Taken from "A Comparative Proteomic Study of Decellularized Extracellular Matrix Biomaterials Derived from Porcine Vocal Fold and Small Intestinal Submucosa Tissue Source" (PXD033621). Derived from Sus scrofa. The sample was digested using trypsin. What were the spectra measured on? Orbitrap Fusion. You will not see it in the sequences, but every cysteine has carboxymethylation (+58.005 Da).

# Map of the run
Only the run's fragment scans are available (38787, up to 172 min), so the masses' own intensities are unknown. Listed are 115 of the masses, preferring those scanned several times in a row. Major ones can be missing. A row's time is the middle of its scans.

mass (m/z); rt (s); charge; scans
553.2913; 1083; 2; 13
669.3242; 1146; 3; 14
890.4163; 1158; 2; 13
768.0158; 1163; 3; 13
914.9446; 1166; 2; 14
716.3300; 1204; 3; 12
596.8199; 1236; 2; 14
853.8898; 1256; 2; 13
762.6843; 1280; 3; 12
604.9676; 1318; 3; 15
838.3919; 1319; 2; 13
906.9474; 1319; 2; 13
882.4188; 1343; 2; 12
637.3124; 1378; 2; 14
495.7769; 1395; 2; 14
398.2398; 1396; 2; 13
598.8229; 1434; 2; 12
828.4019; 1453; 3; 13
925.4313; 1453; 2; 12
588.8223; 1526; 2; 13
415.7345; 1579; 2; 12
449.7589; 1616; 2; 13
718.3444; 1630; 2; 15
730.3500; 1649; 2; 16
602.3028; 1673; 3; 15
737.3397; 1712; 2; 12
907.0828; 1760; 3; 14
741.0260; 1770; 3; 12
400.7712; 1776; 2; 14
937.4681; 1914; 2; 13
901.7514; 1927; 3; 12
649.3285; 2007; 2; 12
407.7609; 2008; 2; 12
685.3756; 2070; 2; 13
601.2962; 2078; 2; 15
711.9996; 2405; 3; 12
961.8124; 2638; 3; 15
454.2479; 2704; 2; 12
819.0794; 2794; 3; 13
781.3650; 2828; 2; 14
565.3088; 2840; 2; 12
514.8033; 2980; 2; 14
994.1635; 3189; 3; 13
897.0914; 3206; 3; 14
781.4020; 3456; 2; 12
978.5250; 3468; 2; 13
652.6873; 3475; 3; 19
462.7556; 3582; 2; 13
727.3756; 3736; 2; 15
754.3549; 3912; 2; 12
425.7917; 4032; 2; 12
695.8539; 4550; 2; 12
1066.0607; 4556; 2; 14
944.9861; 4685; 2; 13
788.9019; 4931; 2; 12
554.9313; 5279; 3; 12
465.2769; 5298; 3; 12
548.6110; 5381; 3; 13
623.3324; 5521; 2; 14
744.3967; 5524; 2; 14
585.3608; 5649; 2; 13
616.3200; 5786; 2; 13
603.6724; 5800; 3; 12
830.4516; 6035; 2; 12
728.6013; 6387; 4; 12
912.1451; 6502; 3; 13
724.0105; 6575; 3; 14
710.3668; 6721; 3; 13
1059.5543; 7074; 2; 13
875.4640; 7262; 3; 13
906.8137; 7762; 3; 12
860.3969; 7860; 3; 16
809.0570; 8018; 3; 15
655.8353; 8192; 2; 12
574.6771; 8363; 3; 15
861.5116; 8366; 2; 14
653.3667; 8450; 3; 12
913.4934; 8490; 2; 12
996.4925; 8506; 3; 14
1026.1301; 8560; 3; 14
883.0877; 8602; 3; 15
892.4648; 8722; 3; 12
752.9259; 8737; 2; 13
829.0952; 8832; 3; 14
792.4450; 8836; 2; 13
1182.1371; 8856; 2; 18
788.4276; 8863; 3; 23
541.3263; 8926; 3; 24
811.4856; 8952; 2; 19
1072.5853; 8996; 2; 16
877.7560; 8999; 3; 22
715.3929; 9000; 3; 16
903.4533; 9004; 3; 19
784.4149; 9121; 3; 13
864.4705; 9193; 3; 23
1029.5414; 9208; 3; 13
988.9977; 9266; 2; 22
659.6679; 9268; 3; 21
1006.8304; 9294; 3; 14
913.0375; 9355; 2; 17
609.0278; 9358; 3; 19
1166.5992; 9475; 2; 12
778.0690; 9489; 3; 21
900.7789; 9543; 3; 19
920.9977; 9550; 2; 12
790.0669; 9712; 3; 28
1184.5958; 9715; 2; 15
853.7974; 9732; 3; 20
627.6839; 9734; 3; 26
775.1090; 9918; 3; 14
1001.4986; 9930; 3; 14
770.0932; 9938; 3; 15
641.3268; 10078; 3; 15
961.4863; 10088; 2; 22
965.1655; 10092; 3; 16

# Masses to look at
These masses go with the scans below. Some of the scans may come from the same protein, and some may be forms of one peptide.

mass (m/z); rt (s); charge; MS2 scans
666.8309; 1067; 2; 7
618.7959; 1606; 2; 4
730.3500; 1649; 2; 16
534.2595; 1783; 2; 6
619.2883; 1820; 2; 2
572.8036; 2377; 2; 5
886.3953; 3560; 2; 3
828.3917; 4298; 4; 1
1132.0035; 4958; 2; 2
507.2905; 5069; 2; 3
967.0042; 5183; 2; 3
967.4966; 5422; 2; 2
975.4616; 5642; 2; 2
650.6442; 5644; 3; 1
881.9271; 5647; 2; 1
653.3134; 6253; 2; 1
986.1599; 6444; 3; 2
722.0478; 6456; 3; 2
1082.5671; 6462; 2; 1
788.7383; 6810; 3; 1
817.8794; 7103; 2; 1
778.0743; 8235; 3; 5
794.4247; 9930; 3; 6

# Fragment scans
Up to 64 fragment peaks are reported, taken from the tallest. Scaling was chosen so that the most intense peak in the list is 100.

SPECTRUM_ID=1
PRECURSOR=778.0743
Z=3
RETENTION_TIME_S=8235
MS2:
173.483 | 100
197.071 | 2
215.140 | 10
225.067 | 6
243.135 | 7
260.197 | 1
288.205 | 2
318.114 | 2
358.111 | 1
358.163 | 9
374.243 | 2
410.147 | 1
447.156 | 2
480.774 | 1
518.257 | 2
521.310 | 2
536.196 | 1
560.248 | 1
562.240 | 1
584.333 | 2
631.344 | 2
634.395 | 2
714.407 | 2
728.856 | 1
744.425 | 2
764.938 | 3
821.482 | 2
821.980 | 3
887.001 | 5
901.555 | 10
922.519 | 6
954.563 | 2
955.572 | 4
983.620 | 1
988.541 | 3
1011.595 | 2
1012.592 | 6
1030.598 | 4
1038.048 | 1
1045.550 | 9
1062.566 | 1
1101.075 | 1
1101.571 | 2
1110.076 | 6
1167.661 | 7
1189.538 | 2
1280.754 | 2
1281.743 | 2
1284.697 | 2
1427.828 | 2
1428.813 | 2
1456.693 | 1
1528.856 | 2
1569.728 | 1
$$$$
Likeliest peptide: IEDMAMLTFLHEPAVLFNLK (high)
From: Myosin-6 (LOC100736765, A0A8D1Y1Z4)
Assignments: [(260.197, "y2"), (374.243, "y3"), (521.310, "y4"), (634.395, "y5"), (901.555, "y8"), (1030.598, "y9"), (1167.661, "y10"), (584.333, "y10^2"), (1280.754, "y11"), (1427.828, "y12"), (714.407, "y12^2"), (1528.856, "y13"), (764.938, "y13^2"), (821.482, "y14^2"), (887.001, "y15^2"), (922.519, "y16^2"), (1045.550, "y18^2"), (1110.076, "y19^2"), (243.135, "b2"), (358.163, "b3"), (560.248, "b5"), (1012.592, "y9-H2O"), (1101.075, "y19-H2O^2"), (1101.571, "y19-NH3^2"), (215.140, "a2"), (318.114, "int DMA"), (447.156, "int EDMA"), (821.980, "y14^2 13C")]

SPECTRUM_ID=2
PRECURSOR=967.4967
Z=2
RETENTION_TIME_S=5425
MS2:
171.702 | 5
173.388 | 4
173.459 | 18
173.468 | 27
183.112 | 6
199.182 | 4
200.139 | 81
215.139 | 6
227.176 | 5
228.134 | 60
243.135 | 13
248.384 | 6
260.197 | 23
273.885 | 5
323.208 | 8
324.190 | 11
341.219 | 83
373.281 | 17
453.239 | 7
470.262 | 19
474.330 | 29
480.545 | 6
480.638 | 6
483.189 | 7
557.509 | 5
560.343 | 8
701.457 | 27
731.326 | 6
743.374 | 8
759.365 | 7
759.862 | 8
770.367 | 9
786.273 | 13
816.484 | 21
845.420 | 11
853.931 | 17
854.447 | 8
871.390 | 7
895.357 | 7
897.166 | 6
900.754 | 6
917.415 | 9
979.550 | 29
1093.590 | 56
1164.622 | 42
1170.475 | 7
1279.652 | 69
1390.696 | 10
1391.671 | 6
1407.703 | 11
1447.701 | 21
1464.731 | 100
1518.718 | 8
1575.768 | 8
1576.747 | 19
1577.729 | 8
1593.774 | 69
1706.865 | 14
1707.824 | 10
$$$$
Likeliest peptide: NLLEGQDANYN[Deamidated]NLTIIK (fairly high)
From: Keratin, type I cytoskeletal 19 (A0A480NN13) (or a close relative)
Assignments: [(260.197, "y2"), (373.281, "y3"), (474.330, "y4"), (701.457, "y6"), (816.484, "y7"), (979.550, "y8"), (1093.590, "y9"), (1164.622, "y10"), (1279.652, "y11"), (1407.703, "y12"), (1464.731, "y13"), (1593.774, "y14"), (1706.865, "y15"), (853.931, "y15^2"), (228.134, "b2"), (341.219, "b3"), (470.262, "b4"), (770.367, "b7"), (1390.696, "y12-NH3"), (1447.701, "y13-NH3"), (1575.768, "y14-H2O"), (1576.747, "y14-NH3"), (845.420, "y15-NH3^2"), (323.208, "b3-H2O"), (324.190, "b3-NH3"), (453.239, "b4-NH3"), (200.139, "a2"), (199.182, "int LL-CO"), (215.139, "int LT"), (227.176, "int LL"), (243.135, "int LE")]

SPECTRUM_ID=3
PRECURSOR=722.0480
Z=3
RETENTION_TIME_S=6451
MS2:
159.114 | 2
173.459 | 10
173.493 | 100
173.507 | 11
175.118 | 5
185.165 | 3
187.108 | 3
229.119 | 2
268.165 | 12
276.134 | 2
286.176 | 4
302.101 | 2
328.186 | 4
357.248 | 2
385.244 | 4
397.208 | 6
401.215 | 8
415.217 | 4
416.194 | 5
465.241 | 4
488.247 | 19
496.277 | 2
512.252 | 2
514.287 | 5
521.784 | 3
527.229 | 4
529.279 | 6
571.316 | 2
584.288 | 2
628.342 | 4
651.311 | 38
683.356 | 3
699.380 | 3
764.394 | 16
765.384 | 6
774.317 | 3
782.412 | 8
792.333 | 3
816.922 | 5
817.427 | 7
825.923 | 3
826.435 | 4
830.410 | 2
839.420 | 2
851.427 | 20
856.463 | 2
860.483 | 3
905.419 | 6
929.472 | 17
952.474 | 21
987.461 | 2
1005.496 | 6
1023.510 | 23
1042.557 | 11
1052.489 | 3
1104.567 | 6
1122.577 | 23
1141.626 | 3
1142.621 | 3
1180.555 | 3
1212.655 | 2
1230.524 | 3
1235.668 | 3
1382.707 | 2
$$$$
Likeliest peptide: VSVVEPGNFIVATSLYSPER (high)
From: D-beta-hydroxybutyrate dehydrogenase, mitochondrial (BDH1, A0A8D1QNX0)
Assignments: [(175.118, "y1"), (401.215, "y3"), (488.247, "y4"), (651.311, "y5"), (764.394, "y6"), (851.427, "y7"), (952.474, "y8"), (1023.510, "y9"), (1122.577, "y10"), (1235.668, "y11"), (825.923, "y15^2"), (187.108, "b2"), (286.176, "b3"), (385.244, "b4"), (514.287, "b5"), (782.412, "b8"), (929.472, "b9"), (1042.557, "b10"), (1141.626, "b11"), (1212.655, "b12"), (1005.496, "y9-H2O"), (1104.567, "y10-H2O"), (683.356, "y12-NH3^2"), (816.922, "y15-H2O^2"), (268.165, "b3-H2O"), (496.277, "b5-H2O"), (765.384, "b8-NH3"), (159.114, "a2"), (357.248, "a4"), (229.119, "int VE"), (328.186, "int VVE"), (415.217, "int SVVE"), (416.194, "int PGNF"), (529.279, "int PGNFI"), (628.342, "int PGNFIV"), (817.427, "y15-H2O^2 13C"), (1142.621, "b11 13C")]

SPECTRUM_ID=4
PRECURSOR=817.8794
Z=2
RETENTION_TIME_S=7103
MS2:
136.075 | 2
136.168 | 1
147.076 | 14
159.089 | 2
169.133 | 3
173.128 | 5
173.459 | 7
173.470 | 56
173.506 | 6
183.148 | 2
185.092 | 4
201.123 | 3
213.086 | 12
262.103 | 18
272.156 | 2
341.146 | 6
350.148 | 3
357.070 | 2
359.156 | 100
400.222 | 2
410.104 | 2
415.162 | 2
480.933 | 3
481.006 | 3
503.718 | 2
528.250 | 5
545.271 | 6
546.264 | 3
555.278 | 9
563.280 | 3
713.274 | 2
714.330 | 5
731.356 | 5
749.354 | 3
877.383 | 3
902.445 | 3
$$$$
Likeliest peptide: SIAQYWLGCPVPDQ (high)
From: Vitronectin (VTN, P48819)
Assignments: [(147.076, "y1"), (262.103, "y2"), (359.156, "y3"), (555.278, "y5"), (201.123, "b2"), (272.156, "b3"), (400.222, "b4"), (563.280, "b5"), (749.354, "b6"), (341.146, "y3-H2O"), (545.271, "b5-H2O"), (731.356, "b6-H2O"), (902.445, "b8-NH3"), (173.128, "a2"), (185.092, "int PD-CO"), (213.086, "int PD"), (350.148, "int YW"), (415.162, "int GCPV"), (136.075, "imm. Y"), (159.089, "imm. W")]

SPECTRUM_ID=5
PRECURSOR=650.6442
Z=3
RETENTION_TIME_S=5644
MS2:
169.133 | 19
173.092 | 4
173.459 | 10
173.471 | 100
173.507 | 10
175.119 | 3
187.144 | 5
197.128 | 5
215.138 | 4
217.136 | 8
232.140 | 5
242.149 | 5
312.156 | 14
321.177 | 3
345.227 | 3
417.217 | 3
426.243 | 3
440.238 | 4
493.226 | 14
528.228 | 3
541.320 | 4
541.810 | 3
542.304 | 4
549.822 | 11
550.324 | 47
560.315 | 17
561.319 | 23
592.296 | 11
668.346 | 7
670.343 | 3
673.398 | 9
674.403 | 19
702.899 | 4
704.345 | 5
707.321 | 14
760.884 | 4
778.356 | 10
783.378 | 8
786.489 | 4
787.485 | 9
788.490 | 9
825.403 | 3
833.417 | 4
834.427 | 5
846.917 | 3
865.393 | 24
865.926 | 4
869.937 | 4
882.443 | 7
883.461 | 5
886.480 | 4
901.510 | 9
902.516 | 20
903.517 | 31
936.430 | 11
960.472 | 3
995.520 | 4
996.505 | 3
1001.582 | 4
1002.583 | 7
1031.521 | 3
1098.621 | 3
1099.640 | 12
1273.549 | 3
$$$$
Likeliest peptide: LMATLFSSYASADVGDSSK (high)
From: Myosin-6 (LOC100736765, A0A8D1Y1Z4)
Assignments: [(321.177, "y3"), (493.226, "y5"), (592.296, "y6"), (707.321, "y7"), (778.356, "y8"), (865.393, "y9"), (936.430, "y10"), (1273.549, "y13"), (417.217, "b4"), (833.417, "b8-H2O"), (217.136, "a2")]

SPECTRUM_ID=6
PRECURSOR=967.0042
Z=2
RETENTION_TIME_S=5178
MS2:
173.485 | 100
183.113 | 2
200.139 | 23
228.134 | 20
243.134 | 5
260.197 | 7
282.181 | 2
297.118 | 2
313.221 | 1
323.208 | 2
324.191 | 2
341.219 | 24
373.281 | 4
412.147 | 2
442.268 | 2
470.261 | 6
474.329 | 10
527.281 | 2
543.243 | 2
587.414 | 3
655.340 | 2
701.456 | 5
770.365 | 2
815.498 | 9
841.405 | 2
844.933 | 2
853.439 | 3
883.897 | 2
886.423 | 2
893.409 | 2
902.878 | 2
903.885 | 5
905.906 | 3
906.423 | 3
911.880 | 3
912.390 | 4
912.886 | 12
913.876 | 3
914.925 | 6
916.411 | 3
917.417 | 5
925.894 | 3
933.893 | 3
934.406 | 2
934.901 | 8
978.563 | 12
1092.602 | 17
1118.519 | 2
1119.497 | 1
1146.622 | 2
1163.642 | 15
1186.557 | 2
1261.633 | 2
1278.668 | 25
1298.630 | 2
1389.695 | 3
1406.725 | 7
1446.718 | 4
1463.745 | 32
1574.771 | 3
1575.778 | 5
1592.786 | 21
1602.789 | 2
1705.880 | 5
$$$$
Against scan 2, this peptide measures about 0.99 Da lighter. Recurring here: that scan's b2, b3, b4, b7, y2, y3, y4 and y6. Moved by the same mass: scan 2's y7 to 815.498, y8 to 978.563, y9 to 1092.602, y10 to 1163.642, y11 to 1278.668.
Likeliest peptide: NLLEGQDANYNNLTIIK (high)
From: Keratin, type I cytoskeletal 19 (A0A480NN13) (or a close relative)
Assignments: [(260.197, "y2"), (373.281, "y3"), (474.329, "y4"), (587.414, "y5"), (701.456, "y6"), (815.498, "y7"), (978.563, "y8"), (1092.602, "y9"), (1163.642, "y10"), (1278.668, "y11"), (1406.725, "y12"), (1463.745, "y13"), (1592.786, "y14"), (1705.880, "y15"), (853.439, "y15^2"), (228.134, "b2"), (341.219, "b3"), (470.261, "b4"), (527.281, "b5"), (655.340, "b6"), (770.365, "b7"), (841.405, "b8"), (1118.519, "b10"), (1146.622, "y10-NH3"), (1261.633, "y11-NH3"), (1389.695, "y12-NH3"), (1446.718, "y13-NH3"), (1574.771, "y14-H2O"), (1575.778, "y14-NH3"), (844.933, "y15-NH3^2"), (323.208, "b3-H2O"), (324.191, "b3-NH3"), (200.139, "a2"), (313.221, "a3"), (442.268, "a4"), (243.134, "int LE")]

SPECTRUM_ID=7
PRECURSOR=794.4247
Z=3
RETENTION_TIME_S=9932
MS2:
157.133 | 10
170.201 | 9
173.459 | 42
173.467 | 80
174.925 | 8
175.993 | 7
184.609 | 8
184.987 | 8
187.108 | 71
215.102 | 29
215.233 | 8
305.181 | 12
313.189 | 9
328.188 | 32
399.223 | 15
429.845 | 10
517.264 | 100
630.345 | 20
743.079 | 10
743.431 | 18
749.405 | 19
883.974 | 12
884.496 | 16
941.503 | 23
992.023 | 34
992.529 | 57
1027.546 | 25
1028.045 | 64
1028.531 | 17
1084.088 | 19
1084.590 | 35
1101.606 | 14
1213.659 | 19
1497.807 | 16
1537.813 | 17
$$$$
Likeliest peptide: no peptide assigned

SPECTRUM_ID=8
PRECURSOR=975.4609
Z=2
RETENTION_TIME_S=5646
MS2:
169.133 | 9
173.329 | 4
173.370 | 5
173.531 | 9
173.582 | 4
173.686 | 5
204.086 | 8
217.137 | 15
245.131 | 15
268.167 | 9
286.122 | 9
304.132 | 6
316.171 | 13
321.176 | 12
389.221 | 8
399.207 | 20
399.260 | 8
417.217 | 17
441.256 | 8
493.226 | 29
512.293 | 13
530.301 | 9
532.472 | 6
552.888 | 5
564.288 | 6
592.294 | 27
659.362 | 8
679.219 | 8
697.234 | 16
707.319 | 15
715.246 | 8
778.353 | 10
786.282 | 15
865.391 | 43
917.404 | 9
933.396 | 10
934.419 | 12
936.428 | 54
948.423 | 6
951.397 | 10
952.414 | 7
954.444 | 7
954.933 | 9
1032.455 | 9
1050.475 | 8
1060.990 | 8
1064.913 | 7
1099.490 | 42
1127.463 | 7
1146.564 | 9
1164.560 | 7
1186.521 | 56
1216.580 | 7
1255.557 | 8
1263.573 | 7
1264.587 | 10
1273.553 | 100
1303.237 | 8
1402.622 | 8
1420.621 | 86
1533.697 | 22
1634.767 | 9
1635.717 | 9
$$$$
The same neutral mass as scan 5, in a different charge state and at about the same time. Recurring here: scan 5's y3, y5, y6, y7, y8, y9, y10 and y13.
Likeliest peptide: LMATLFSSYASADVGDSSK (high)
From: Myosin-6 (LOC100736765, A0A8D1Y1Z4)
Assignments: [(321.176, "y3"), (493.226, "y5"), (592.294, "y6"), (707.319, "y7"), (778.353, "y8"), (865.391, "y9"), (936.428, "y10"), (1099.490, "y11"), (1186.521, "y12"), (1273.553, "y13"), (1420.621, "y14"), (1533.697, "y15"), (1634.767, "y16"), (245.131, "b2"), (316.171, "b3"), (417.217, "b4"), (530.301, "b5"), (1255.557, "y13-H2O"), (1402.622, "y14-H2O"), (399.207, "b4-H2O"), (512.293, "b5-H2O"), (659.362, "b6-H2O"), (217.137, "a2"), (389.221, "a4"), (286.122, "int MAT-H2O"), (304.132, "int MAT")]

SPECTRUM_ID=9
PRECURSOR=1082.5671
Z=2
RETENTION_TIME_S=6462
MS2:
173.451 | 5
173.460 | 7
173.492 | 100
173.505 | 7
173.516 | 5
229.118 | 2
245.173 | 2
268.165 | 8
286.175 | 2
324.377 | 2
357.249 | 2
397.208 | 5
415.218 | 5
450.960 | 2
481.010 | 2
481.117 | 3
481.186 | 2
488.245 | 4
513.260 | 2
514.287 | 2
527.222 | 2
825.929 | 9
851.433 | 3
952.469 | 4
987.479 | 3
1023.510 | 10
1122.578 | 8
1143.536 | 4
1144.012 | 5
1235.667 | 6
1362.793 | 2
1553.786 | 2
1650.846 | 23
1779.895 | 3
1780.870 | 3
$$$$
Same neutral mass as scan 3, in a different charge state and at about the same time. Recurring here: scan 3's b5, y4, y7, y8, y9, y10, y11 and y15^2.
Likeliest peptide: VSVVEPGNFIVATSLYSPER (high)
From: D-beta-hydroxybutyrate dehydrogenase, mitochondrial (BDH1, A0A8D1QNX0)
Assignments: [(488.245, "y4"), (851.433, "y7"), (952.469, "y8"), (1023.510, "y9"), (1122.578, "y10"), (1235.667, "y11"), (1553.786, "y14"), (1650.846, "y15"), (825.929, "y15^2"), (1779.895, "y16"), (286.175, "b3"), (514.287, "b5"), (268.165, "b3-H2O"), (415.218, "int SVVE")]

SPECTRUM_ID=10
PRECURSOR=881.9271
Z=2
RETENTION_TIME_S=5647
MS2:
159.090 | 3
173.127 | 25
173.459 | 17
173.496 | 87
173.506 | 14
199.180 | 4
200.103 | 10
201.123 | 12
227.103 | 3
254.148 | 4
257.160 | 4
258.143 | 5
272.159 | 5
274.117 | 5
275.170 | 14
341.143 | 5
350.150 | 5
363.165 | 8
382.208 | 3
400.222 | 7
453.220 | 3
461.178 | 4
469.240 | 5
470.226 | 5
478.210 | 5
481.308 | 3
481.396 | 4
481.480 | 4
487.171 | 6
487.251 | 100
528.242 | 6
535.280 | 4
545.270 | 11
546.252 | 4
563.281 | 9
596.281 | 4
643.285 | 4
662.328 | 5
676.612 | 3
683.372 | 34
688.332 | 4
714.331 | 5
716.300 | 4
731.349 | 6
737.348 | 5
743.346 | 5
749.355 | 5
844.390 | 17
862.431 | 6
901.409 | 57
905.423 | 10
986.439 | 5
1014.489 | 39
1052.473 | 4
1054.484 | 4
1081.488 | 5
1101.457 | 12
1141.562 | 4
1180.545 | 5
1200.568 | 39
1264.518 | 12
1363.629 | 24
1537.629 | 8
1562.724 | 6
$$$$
Against scan 4, this peptide measures about 128.10 Da heavier. Recurring here: scan 4's b2, b3, b4, b5 and b6. Shifted by that mass: scan 4's y1 to 275.170 (y2 here), y3 to 487.251 (y4 here), y5 to 683.372 (y6 here).
Likeliest peptide: SIAQYWLGCPVPDQK (high)
From: Vitronectin (VTN, P48819)
Assignments: [(275.170, "y2"), (487.251, "y4"), (683.372, "y6"), (844.390, "y7"), (901.409, "y8"), (1014.489, "y9"), (1200.568, "y10"), (1363.629, "y11"), (1562.724, "y13"), (201.123, "b2"), (272.159, "b3"), (400.222, "b4"), (563.281, "b5"), (749.355, "b6"), (257.160, "y2-H2O"), (258.143, "y2-NH3"), (469.240, "y4-H2O"), (470.226, "y4-NH3"), (737.348, "y12-H2O^2"), (254.148, "b3-H2O"), (382.208, "b4-H2O"), (545.270, "b5-H2O"), (546.252, "b5-NH3"), (731.349, "b6-H2O"), (173.127, "a2"), (200.103, "int AQ"), (341.143, "int PDQ"), (350.150, "int YW"), (363.165, "int AQY"), (478.210, "int QYW"), (159.090, "imm. W")]

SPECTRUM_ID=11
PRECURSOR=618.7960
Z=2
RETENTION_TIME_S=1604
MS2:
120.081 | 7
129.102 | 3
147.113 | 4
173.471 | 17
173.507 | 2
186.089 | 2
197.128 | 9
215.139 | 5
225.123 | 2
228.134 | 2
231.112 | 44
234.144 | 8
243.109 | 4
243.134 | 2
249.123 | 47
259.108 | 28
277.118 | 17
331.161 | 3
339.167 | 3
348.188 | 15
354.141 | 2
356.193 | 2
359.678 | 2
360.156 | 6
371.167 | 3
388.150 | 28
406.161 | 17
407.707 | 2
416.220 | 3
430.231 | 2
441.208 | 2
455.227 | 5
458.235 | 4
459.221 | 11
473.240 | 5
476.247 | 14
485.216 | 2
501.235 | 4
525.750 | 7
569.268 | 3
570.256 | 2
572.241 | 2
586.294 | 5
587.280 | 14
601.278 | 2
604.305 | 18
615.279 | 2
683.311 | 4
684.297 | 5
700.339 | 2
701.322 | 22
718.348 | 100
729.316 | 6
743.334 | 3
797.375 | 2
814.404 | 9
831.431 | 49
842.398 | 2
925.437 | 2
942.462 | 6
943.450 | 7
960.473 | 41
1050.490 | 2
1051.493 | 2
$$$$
Likeliest peptide: EFEINQQNSK (high)
From: Myosin-6 (LOC100736765, A0A8D1Y1Z4)
Assignments: [(147.113, "y1"), (234.144, "y2"), (348.188, "y3"), (476.247, "y4"), (604.305, "y5"), (718.348, "y6"), (359.678, "y6^2"), (831.431, "y7"), (416.220, "y7^2"), (960.473, "y8"), (277.118, "b2"), (406.161, "b3"), (129.102, "y1-H2O"), (331.161, "y3-NH3"), (458.235, "y4-H2O"), (459.221, "y4-NH3"), (586.294, "y5-H2O"), (587.280, "y5-NH3"), (700.339, "y6-H2O"), (701.322, "y6-NH3"), (814.404, "y7-NH3"), (407.707, "y7-NH3^2"), (942.462, "y8-H2O"), (943.450, "y8-NH3"), (259.108, "b2-H2O"), (388.150, "b3-H2O"), (501.235, "b4-H2O"), (615.279, "b5-H2O"), (743.334, "b6-H2O"), (249.123, "a2"), (215.139, "int EI-CO"), (225.123, "int EI-H2O"), (228.134, "int IN"), (243.109, "int NQ"), (243.134, "int EI"), (356.193, "int INQ"), (371.167, "int NQQ"), (120.081, "imm. F")]

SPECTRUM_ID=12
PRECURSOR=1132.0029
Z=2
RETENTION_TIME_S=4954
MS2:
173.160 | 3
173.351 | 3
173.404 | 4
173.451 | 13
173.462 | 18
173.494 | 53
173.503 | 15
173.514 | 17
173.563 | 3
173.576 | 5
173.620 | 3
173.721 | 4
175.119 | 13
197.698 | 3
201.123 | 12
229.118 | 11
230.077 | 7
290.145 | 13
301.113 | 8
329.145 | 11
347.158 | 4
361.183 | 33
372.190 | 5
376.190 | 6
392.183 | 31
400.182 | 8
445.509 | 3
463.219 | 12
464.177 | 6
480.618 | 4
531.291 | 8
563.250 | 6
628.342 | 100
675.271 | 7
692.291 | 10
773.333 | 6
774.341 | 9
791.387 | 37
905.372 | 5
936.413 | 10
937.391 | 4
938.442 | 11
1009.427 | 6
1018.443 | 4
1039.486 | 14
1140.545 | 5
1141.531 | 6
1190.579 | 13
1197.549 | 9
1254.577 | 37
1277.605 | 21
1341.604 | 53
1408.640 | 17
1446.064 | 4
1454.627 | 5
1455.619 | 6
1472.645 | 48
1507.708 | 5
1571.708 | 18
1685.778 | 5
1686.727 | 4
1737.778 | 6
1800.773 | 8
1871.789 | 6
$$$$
Likeliest peptide: no confident match

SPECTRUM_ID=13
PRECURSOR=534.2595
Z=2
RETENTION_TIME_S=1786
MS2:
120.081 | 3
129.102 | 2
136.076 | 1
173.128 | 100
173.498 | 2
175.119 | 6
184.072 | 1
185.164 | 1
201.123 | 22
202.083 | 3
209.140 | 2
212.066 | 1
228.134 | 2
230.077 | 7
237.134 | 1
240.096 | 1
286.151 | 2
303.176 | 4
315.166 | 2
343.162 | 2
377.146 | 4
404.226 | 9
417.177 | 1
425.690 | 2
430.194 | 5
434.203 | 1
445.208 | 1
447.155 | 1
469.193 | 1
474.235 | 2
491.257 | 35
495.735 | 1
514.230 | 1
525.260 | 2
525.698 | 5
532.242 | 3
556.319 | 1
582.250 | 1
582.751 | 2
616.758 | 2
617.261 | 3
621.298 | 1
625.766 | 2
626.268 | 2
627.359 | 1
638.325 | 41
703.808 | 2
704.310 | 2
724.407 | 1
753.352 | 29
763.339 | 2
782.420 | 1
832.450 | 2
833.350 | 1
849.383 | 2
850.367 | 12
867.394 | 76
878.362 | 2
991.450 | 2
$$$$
Likeliest peptide: SLNDFSTQR (high)
From: Myosin-6 (LOC100736765, A0A8D1Y1Z4)
Assignments: [(175.119, "y1"), (303.176, "y2"), (404.226, "y3"), (491.257, "y4"), (638.325, "y5"), (753.352, "y6"), (867.394, "y7"), (434.203, "y7^2"), (201.123, "b2"), (315.166, "b3"), (430.194, "b4"), (286.151, "y2-NH3"), (474.235, "y4-NH3"), (621.298, "y5-NH3"), (849.383, "y7-H2O"), (850.367, "y7-NH3"), (425.690, "y7-NH3^2"), (173.128, "a2"), (202.083, "int ND-CO"), (228.134, "int LN"), (230.077, "int ND"), (343.162, "int LND"), (377.146, "int NDF"), (120.081, "imm. F")]

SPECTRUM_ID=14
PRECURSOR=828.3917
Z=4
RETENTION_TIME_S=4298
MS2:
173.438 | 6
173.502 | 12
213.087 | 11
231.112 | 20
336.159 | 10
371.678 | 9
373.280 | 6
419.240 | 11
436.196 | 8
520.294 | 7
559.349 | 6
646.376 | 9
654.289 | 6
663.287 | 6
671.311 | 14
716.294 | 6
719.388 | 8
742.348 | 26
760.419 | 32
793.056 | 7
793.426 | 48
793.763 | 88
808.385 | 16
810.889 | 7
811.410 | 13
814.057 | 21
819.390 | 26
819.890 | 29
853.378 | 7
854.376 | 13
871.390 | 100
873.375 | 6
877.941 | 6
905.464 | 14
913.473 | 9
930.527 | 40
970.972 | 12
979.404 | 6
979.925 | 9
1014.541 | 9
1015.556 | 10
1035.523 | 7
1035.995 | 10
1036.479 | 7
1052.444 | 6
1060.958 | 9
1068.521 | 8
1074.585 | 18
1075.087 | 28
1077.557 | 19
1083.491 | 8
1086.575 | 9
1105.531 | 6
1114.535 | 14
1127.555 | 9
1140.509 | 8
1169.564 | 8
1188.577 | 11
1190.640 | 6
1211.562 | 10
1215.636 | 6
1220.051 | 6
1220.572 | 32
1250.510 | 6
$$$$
Likeliest peptide: QREEQAEPDGTEDADKSAYLM[Oxidation]GLNSADLLK (high)
From: Myosin-6 (LOC100736765, A0A8D1Y1Z4)
Assignments: [(373.280, "y3"), (559.349, "y5"), (646.376, "y6"), (760.419, "y7"), (930.527, "y9"), (1077.557, "y10"), (1190.640, "y11"), (877.941, "y16^2"), (913.473, "y17^2"), (970.972, "y18^2"), (1035.523, "y19^2"), (1114.535, "y21^2"), (1220.572, "y23^2"), (814.057, "y23^3"), (671.311, "b5"), (336.159, "b5^2"), (742.348, "b6"), (371.678, "b6^2"), (871.390, "b7"), (436.196, "b7^2"), (1083.491, "b9"), (1140.509, "b10"), (979.404, "b18^2"), (1060.958, "b19^2"), (1105.531, "y21-H2O^2"), (1188.577, "y23-CH4SO^2"), (1211.562, "y23-H2O^2"), (654.289, "b5-NH3"), (853.378, "b7-H2O"), (854.376, "b7-NH3"), (1052.444, "b19-NH3^2"), (213.087, "int PD")]

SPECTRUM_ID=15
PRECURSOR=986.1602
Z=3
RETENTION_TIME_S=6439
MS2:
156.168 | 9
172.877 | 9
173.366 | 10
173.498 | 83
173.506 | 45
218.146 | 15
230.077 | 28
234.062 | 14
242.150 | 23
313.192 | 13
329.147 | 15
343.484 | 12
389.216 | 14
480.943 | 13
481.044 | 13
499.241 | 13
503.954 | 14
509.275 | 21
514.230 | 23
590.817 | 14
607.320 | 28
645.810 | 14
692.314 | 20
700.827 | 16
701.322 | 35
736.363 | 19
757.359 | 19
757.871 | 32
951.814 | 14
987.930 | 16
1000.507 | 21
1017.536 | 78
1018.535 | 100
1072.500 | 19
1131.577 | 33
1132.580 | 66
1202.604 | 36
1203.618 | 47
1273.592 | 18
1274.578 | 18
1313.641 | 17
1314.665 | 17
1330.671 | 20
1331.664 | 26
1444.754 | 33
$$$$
Likeliest peptide: DNVNANKGTLEDQ[Deamidated]IIQANPALEAFGNAK (very low) / DNVNAN[Deamidated]KGTLEDQIIQANPALEAFGNAK (very low) / DNVNANKGTLEDQIIQAN[Deamidated]PALEAFGNAK (very low)
The peaks do not settle the modification site.
From: Myosin-6 (LOC100736765, A0A8D1Y1Z4), if the peptide is right
Assignments for the leading candidate: [(218.146, "y2"), (389.216, "y4"), (607.320, "y6"), (736.363, "y7"), (1017.536, "y10"), (509.275, "y10^2"), (1131.577, "y11"), (1202.604, "y12"), (1330.671, "y13"), (1314.665, "y25^2"), (230.077, "b2"), (329.147, "b3"), (514.230, "b5"), (700.827, "b13^2"), (757.359, "b14^2"), (1000.507, "y10-NH3"), (1313.641, "y13-NH3"), (692.314, "b13-NH3^2"), (1331.664, "y13 13C")]

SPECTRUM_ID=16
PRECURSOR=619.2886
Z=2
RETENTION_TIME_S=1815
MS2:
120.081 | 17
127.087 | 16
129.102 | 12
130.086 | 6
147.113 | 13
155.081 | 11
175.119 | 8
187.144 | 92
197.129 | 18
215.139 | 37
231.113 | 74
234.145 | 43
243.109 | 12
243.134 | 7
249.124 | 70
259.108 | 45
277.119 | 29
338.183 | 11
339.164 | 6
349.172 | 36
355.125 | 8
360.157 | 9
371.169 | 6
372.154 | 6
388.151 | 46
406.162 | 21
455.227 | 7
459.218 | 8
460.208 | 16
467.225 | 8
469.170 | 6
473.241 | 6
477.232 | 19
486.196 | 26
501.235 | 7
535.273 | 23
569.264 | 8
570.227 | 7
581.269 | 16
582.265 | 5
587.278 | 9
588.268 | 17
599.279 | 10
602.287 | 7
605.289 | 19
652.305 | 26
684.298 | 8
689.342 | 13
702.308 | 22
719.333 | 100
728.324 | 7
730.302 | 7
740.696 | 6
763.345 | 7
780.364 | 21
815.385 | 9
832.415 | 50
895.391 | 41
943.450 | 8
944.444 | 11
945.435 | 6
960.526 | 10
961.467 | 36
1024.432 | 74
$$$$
Against scan 11, the neutral mass is about 0.99 Da heavier. The peaks in common include that scan's b2, b3, y1 and y2. Shifted by that mass: that scan's y3 to 349.172, y4 to 477.232, y5 to 605.289, y6 to 719.333, y7 to 832.415.
Likeliest peptide: EFEINQQN[Deamidated]SK (high)
From: Myosin-6 (LOC100736765, A0A8D1Y1Z4)
Assignments: [(147.113, "y1"), (234.145, "y2"), (349.172, "y3"), (477.232, "y4"), (605.289, "y5"), (719.333, "y6"), (832.415, "y7"), (961.467, "y8"), (277.119, "b2"), (406.162, "b3"), (129.102, "y1-H2O"), (130.086, "y1-NH3"), (459.218, "y4-H2O"), (460.208, "y4-NH3"), (587.278, "y5-H2O"), (588.268, "y5-NH3"), (702.308, "y6-NH3"), (815.385, "y7-NH3"), (943.450, "y8-H2O"), (259.108, "b2-H2O"), (388.151, "b3-H2O"), (501.235, "b4-H2O"), (249.124, "a2"), (215.139, "int EI-CO"), (243.109, "int NQ"), (243.134, "int EI"), (371.169, "int NQQ"), (372.154, "int QQN[Deamidated]"), (486.196, "int NQQN[Deamidated]"), (120.081, "imm. F")]

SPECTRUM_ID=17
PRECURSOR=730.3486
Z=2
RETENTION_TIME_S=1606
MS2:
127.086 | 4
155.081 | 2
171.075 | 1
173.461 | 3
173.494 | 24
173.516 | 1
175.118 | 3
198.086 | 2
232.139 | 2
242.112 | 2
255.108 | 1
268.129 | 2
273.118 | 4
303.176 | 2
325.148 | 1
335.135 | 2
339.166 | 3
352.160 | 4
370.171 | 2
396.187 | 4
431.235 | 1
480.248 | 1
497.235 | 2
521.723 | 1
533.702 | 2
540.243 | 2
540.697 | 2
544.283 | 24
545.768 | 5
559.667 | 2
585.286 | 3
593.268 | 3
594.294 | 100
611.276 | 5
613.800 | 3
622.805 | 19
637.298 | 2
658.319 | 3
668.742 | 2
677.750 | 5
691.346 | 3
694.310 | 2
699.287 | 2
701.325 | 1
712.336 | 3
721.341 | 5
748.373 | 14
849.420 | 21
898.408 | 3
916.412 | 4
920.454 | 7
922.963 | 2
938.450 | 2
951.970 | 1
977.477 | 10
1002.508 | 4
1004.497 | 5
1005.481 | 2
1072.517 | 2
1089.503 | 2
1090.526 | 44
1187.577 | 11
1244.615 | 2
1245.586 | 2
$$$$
Likeliest peptide: not identified

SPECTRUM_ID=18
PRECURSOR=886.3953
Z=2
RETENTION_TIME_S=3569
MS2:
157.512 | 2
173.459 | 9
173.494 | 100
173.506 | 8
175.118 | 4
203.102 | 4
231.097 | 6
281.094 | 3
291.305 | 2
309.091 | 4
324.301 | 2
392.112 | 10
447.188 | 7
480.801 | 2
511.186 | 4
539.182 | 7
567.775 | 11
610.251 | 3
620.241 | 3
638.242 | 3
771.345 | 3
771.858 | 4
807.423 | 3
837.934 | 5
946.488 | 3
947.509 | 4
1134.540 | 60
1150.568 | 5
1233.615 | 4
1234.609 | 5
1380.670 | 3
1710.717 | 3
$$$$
Likeliest peptide: TECFVPDDKEEFVR (fairly high)
From: Myosin-6 (LOC100736765, A0A8D1Y1Z4)
Assignments: [(175.118, "y1"), (807.423, "y6"), (1134.540, "y9"), (567.775, "y9^2"), (1233.615, "y10"), (1380.670, "y11"), (771.345, "y12^2"), (231.097, "b2"), (392.112, "b3"), (539.182, "b4"), (638.242, "b5"), (620.241, "b5-H2O"), (203.102, "a2"), (511.186, "a4"), (610.251, "a5"), (281.094, "int CF-CO"), (309.091, "int CF"), (1234.609, "y10 13C")]

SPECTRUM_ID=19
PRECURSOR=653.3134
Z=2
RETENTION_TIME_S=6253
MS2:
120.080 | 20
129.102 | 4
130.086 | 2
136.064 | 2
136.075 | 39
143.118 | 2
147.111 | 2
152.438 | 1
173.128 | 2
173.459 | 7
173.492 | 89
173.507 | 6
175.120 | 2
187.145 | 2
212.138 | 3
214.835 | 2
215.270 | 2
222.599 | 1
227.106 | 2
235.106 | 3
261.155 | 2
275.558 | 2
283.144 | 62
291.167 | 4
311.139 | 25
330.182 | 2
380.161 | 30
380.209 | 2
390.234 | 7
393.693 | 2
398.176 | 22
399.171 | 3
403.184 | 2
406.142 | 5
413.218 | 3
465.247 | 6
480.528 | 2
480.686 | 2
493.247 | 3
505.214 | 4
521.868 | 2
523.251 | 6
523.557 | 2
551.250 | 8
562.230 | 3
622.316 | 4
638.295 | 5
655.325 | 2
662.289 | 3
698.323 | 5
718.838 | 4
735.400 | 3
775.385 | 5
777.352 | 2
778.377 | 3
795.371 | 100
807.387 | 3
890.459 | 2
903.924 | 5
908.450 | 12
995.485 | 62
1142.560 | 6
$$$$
Likeliest peptide: YFSLPFCVGSK (high)
From: Transmembrane 9 superfamily member (TM9SF3, A0A8D1NKF4)
Assignments: [(147.111, "y1"), (291.167, "y3"), (390.234, "y4"), (551.250, "y5"), (698.323, "y6"), (795.371, "y7"), (908.450, "y8"), (995.485, "y9"), (1142.560, "y10"), (311.139, "b2"), (398.176, "b3"), (129.102, "y1-H2O"), (130.086, "y1-NH3"), (777.352, "y7-H2O"), (890.459, "y8-H2O"), (380.161, "b3-H2O"), (493.247, "b4-H2O"), (283.144, "a2"), (235.106, "int FS"), (406.142, "int PFC"), (505.214, "int PFCV"), (562.230, "int PFCVG"), (120.080, "imm. F"), (136.075, "imm. Y")]

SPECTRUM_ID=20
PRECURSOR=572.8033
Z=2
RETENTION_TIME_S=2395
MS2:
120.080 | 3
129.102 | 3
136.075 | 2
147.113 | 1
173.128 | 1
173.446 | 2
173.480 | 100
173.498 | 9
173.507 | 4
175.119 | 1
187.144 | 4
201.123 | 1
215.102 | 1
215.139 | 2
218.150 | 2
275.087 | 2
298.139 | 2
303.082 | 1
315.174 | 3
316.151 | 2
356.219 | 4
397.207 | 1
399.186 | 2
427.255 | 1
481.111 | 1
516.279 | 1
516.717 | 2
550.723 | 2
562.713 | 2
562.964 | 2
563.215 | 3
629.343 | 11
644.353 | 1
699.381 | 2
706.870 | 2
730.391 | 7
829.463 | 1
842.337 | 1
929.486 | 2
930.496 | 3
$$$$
Likeliest peptide: VDTVTPPYPR (high)
From: Vitronectin (VTN, P48819)
Assignments: [(175.119, "y1"), (629.343, "y5"), (315.174, "y5^2"), (730.391, "y6"), (829.463, "y7"), (930.496, "y8"), (215.102, "b2"), (316.151, "b3"), (298.139, "b3-H2O"), (397.207, "b4-H2O"), (136.075, "imm. Y")]

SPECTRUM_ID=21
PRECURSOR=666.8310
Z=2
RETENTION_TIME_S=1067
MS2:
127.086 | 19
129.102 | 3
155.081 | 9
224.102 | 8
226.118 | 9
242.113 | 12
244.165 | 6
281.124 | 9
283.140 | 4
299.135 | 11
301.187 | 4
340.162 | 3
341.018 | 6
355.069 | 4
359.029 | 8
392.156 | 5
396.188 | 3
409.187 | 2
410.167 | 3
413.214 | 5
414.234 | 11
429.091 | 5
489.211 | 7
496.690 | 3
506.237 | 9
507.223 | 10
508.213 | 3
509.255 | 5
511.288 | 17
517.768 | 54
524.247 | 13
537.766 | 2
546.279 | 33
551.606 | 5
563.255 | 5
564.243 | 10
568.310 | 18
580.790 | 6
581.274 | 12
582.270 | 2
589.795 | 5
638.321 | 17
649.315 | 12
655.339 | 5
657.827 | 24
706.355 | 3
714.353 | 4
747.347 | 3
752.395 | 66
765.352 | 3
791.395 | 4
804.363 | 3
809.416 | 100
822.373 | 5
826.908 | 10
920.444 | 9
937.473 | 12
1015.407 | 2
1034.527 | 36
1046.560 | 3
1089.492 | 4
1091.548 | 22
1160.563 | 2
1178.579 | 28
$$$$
Likeliest peptide: no reliable match

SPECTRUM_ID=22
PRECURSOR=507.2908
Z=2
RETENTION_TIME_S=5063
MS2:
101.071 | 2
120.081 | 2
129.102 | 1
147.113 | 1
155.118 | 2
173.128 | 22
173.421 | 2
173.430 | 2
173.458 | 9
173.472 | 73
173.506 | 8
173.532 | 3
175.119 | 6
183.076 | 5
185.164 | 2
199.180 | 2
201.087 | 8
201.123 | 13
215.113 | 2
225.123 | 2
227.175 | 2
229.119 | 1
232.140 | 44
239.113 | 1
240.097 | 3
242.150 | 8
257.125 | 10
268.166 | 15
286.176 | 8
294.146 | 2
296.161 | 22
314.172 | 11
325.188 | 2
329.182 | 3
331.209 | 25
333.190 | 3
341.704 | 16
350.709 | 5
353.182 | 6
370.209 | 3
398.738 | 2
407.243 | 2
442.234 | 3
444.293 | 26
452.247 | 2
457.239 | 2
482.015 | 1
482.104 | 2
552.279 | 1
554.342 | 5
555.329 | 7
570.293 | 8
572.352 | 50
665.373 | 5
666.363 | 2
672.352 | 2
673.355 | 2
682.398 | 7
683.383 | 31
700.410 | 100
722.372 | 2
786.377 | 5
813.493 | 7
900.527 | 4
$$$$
Likeliest peptide: [Acetyl]-ASIQQLVGR (high)
From: Cytosolic fatty-acid binding proteins domain-containing protein (A0A8D0WWD7)
Assignments: [(175.119, "y1"), (232.140, "y2"), (331.209, "y3"), (444.293, "y4"), (572.352, "y5"), (700.410, "y6"), (350.709, "y6^2"), (813.493, "y7"), (900.527, "y8"), (201.087, "b2"), (314.172, "b3"), (442.234, "b4"), (570.293, "b5"), (215.113, "y2-NH3"), (555.329, "y5-NH3"), (398.738, "y7-NH3^2"), (183.076, "b2-H2O"), (296.161, "b3-H2O"), (552.279, "b5-H2O"), (286.176, "a3"), (173.128, "int SI-CO"), (201.123, "int SI"), (242.150, "int IQ"), (257.125, "int QQ"), (329.182, "int SIQ"), (370.209, "int IQQ"), (457.239, "int SIQQ"), (101.071, "imm. Q")]

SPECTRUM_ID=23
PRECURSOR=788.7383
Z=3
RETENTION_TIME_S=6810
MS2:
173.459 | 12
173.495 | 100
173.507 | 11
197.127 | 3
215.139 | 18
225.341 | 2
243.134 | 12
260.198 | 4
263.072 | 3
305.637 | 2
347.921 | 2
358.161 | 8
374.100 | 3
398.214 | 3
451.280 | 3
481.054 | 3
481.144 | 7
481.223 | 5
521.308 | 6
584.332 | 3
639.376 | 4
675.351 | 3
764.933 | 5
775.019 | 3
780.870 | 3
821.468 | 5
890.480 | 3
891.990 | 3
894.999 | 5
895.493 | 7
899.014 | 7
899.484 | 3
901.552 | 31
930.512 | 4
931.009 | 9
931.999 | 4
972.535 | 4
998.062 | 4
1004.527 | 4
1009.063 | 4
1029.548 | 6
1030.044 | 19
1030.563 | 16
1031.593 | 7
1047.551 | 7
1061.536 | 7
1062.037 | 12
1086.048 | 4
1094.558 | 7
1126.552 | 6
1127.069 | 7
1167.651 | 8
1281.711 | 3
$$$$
Compared with scan 1, the neutral mass is about 31.99 Da heavier. The peaks in common include that scan's b3, y2, y4, y8, y10, y10^2, y13^2 and y14^2. Moved by the same mass, divided by the ion's charge: that scan's y18^2 to 1061.536.
Likeliest peptide: IEDM[Oxidation]AM[Oxidation]LTFLHEPAVLFNLK (high)
From: Myosin-6 (LOC100736765, A0A8D1Y1Z4)
Assignments: [(260.198, "y2"), (521.308, "y4"), (901.552, "y8"), (451.280, "y8^2"), (1167.651, "y10"), (584.332, "y10^2"), (764.933, "y13^2"), (821.468, "y14^2"), (894.999, "y15^2"), (930.512, "y16^2"), (1061.536, "y18^2"), (243.134, "b2"), (358.161, "b3"), (780.870, "b13^2"), (1029.548, "y18-CH4SO^2"), (215.139, "a2"), (481.144, "int DM[Oxidation]AM[Oxidation]"), (895.493, "y15^2 13C"), (1062.037, "y18^2 13C")]

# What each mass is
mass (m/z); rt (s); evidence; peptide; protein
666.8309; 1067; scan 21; unlabelled; -
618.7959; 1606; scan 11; EFEINQQNSK; Myosin-6 (A0A8D1Y1Z4)
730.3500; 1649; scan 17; unlabelled; -
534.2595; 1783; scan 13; SLNDFSTQR; Myosin-6 (A0A8D1Y1Z4)
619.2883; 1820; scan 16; EFEINQQN[Deamidated]SK; Myosin-6 (A0A8D1Y1Z4)
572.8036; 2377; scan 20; VDTVTPPYPR; VTN
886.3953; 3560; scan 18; TECFVPDDKEEFVR; Myosin-6 (A0A8D1Y1Z4)
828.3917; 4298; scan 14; QREEQAEPDGTEDADKSAYLM[Oxidation]GLNSADLLK; Myosin-6 (A0A8D1Y1Z4)
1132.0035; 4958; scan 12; unlabelled; -
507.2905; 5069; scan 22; [Acetyl]-ASIQQLVGR; Cytosolic fatty-acid binding proteins domain-containing protein (A0A8D0WWD7)
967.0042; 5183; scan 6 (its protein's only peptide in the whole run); NLLEGQDANYNNLTIIK; Keratin, type I cytoskeletal 19 (A0A480NN13) (or a close relative) (rests on one peptide)
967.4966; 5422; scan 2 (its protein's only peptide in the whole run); NLLEGQDANYN[Deamidated]NLTIIK; Keratin, type I cytoskeletal 19 (A0A480NN13) (or a close relative) (rests on one peptide)
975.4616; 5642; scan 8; LMATLFSSYASADVGDSSK; Myosin-6 (A0A8D1Y1Z4)
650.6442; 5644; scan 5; LMATLFSSYASADVGDSSK; Myosin-6 (A0A8D1Y1Z4)
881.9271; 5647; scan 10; SIAQYWLGCPVPDQK; VTN
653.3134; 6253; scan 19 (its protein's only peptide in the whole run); YFSLPFCVGSK; TM9SF3 (rests on one peptide)
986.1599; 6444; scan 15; DNVNANKGTLEDQ[Deamidated]IIQANPALEAFGNAK (only a guess); Myosin-6 (A0A8D1Y1Z4), if the peptide is right
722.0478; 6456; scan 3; VSVVEPGNFIVATSLYSPER; BDH1
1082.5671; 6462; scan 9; VSVVEPGNFIVATSLYSPER; BDH1
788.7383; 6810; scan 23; IEDM[Oxidation]AM[Oxidation]LTFLHEPAVLFNLK; Myosin-6 (A0A8D1Y1Z4)
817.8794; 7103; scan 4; SIAQYWLGCPVPDQ; VTN
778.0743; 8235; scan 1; IEDMAMLTFLHEPAVLFNLK; Myosin-6 (A0A8D1Y1Z4)
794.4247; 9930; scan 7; unlabelled; -

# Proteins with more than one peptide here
- Scans 1, 5, 8, 11, 13, 14, 16, 18 and 23: 6 peptides of Myosin-6 (LOC100736765, A0A8D1Y1Z4). These scans cover residues 35-48, 87-106, 369-398, 617-635, 1086-1095 and 1271-1279 of its 1998 residues. Scan 15 may belong here too.
- Scans 4, 10 and 20: 3 peptides of Vitronectin (VTN, P48819). These scans cover residues 435-459 of its 459 residues.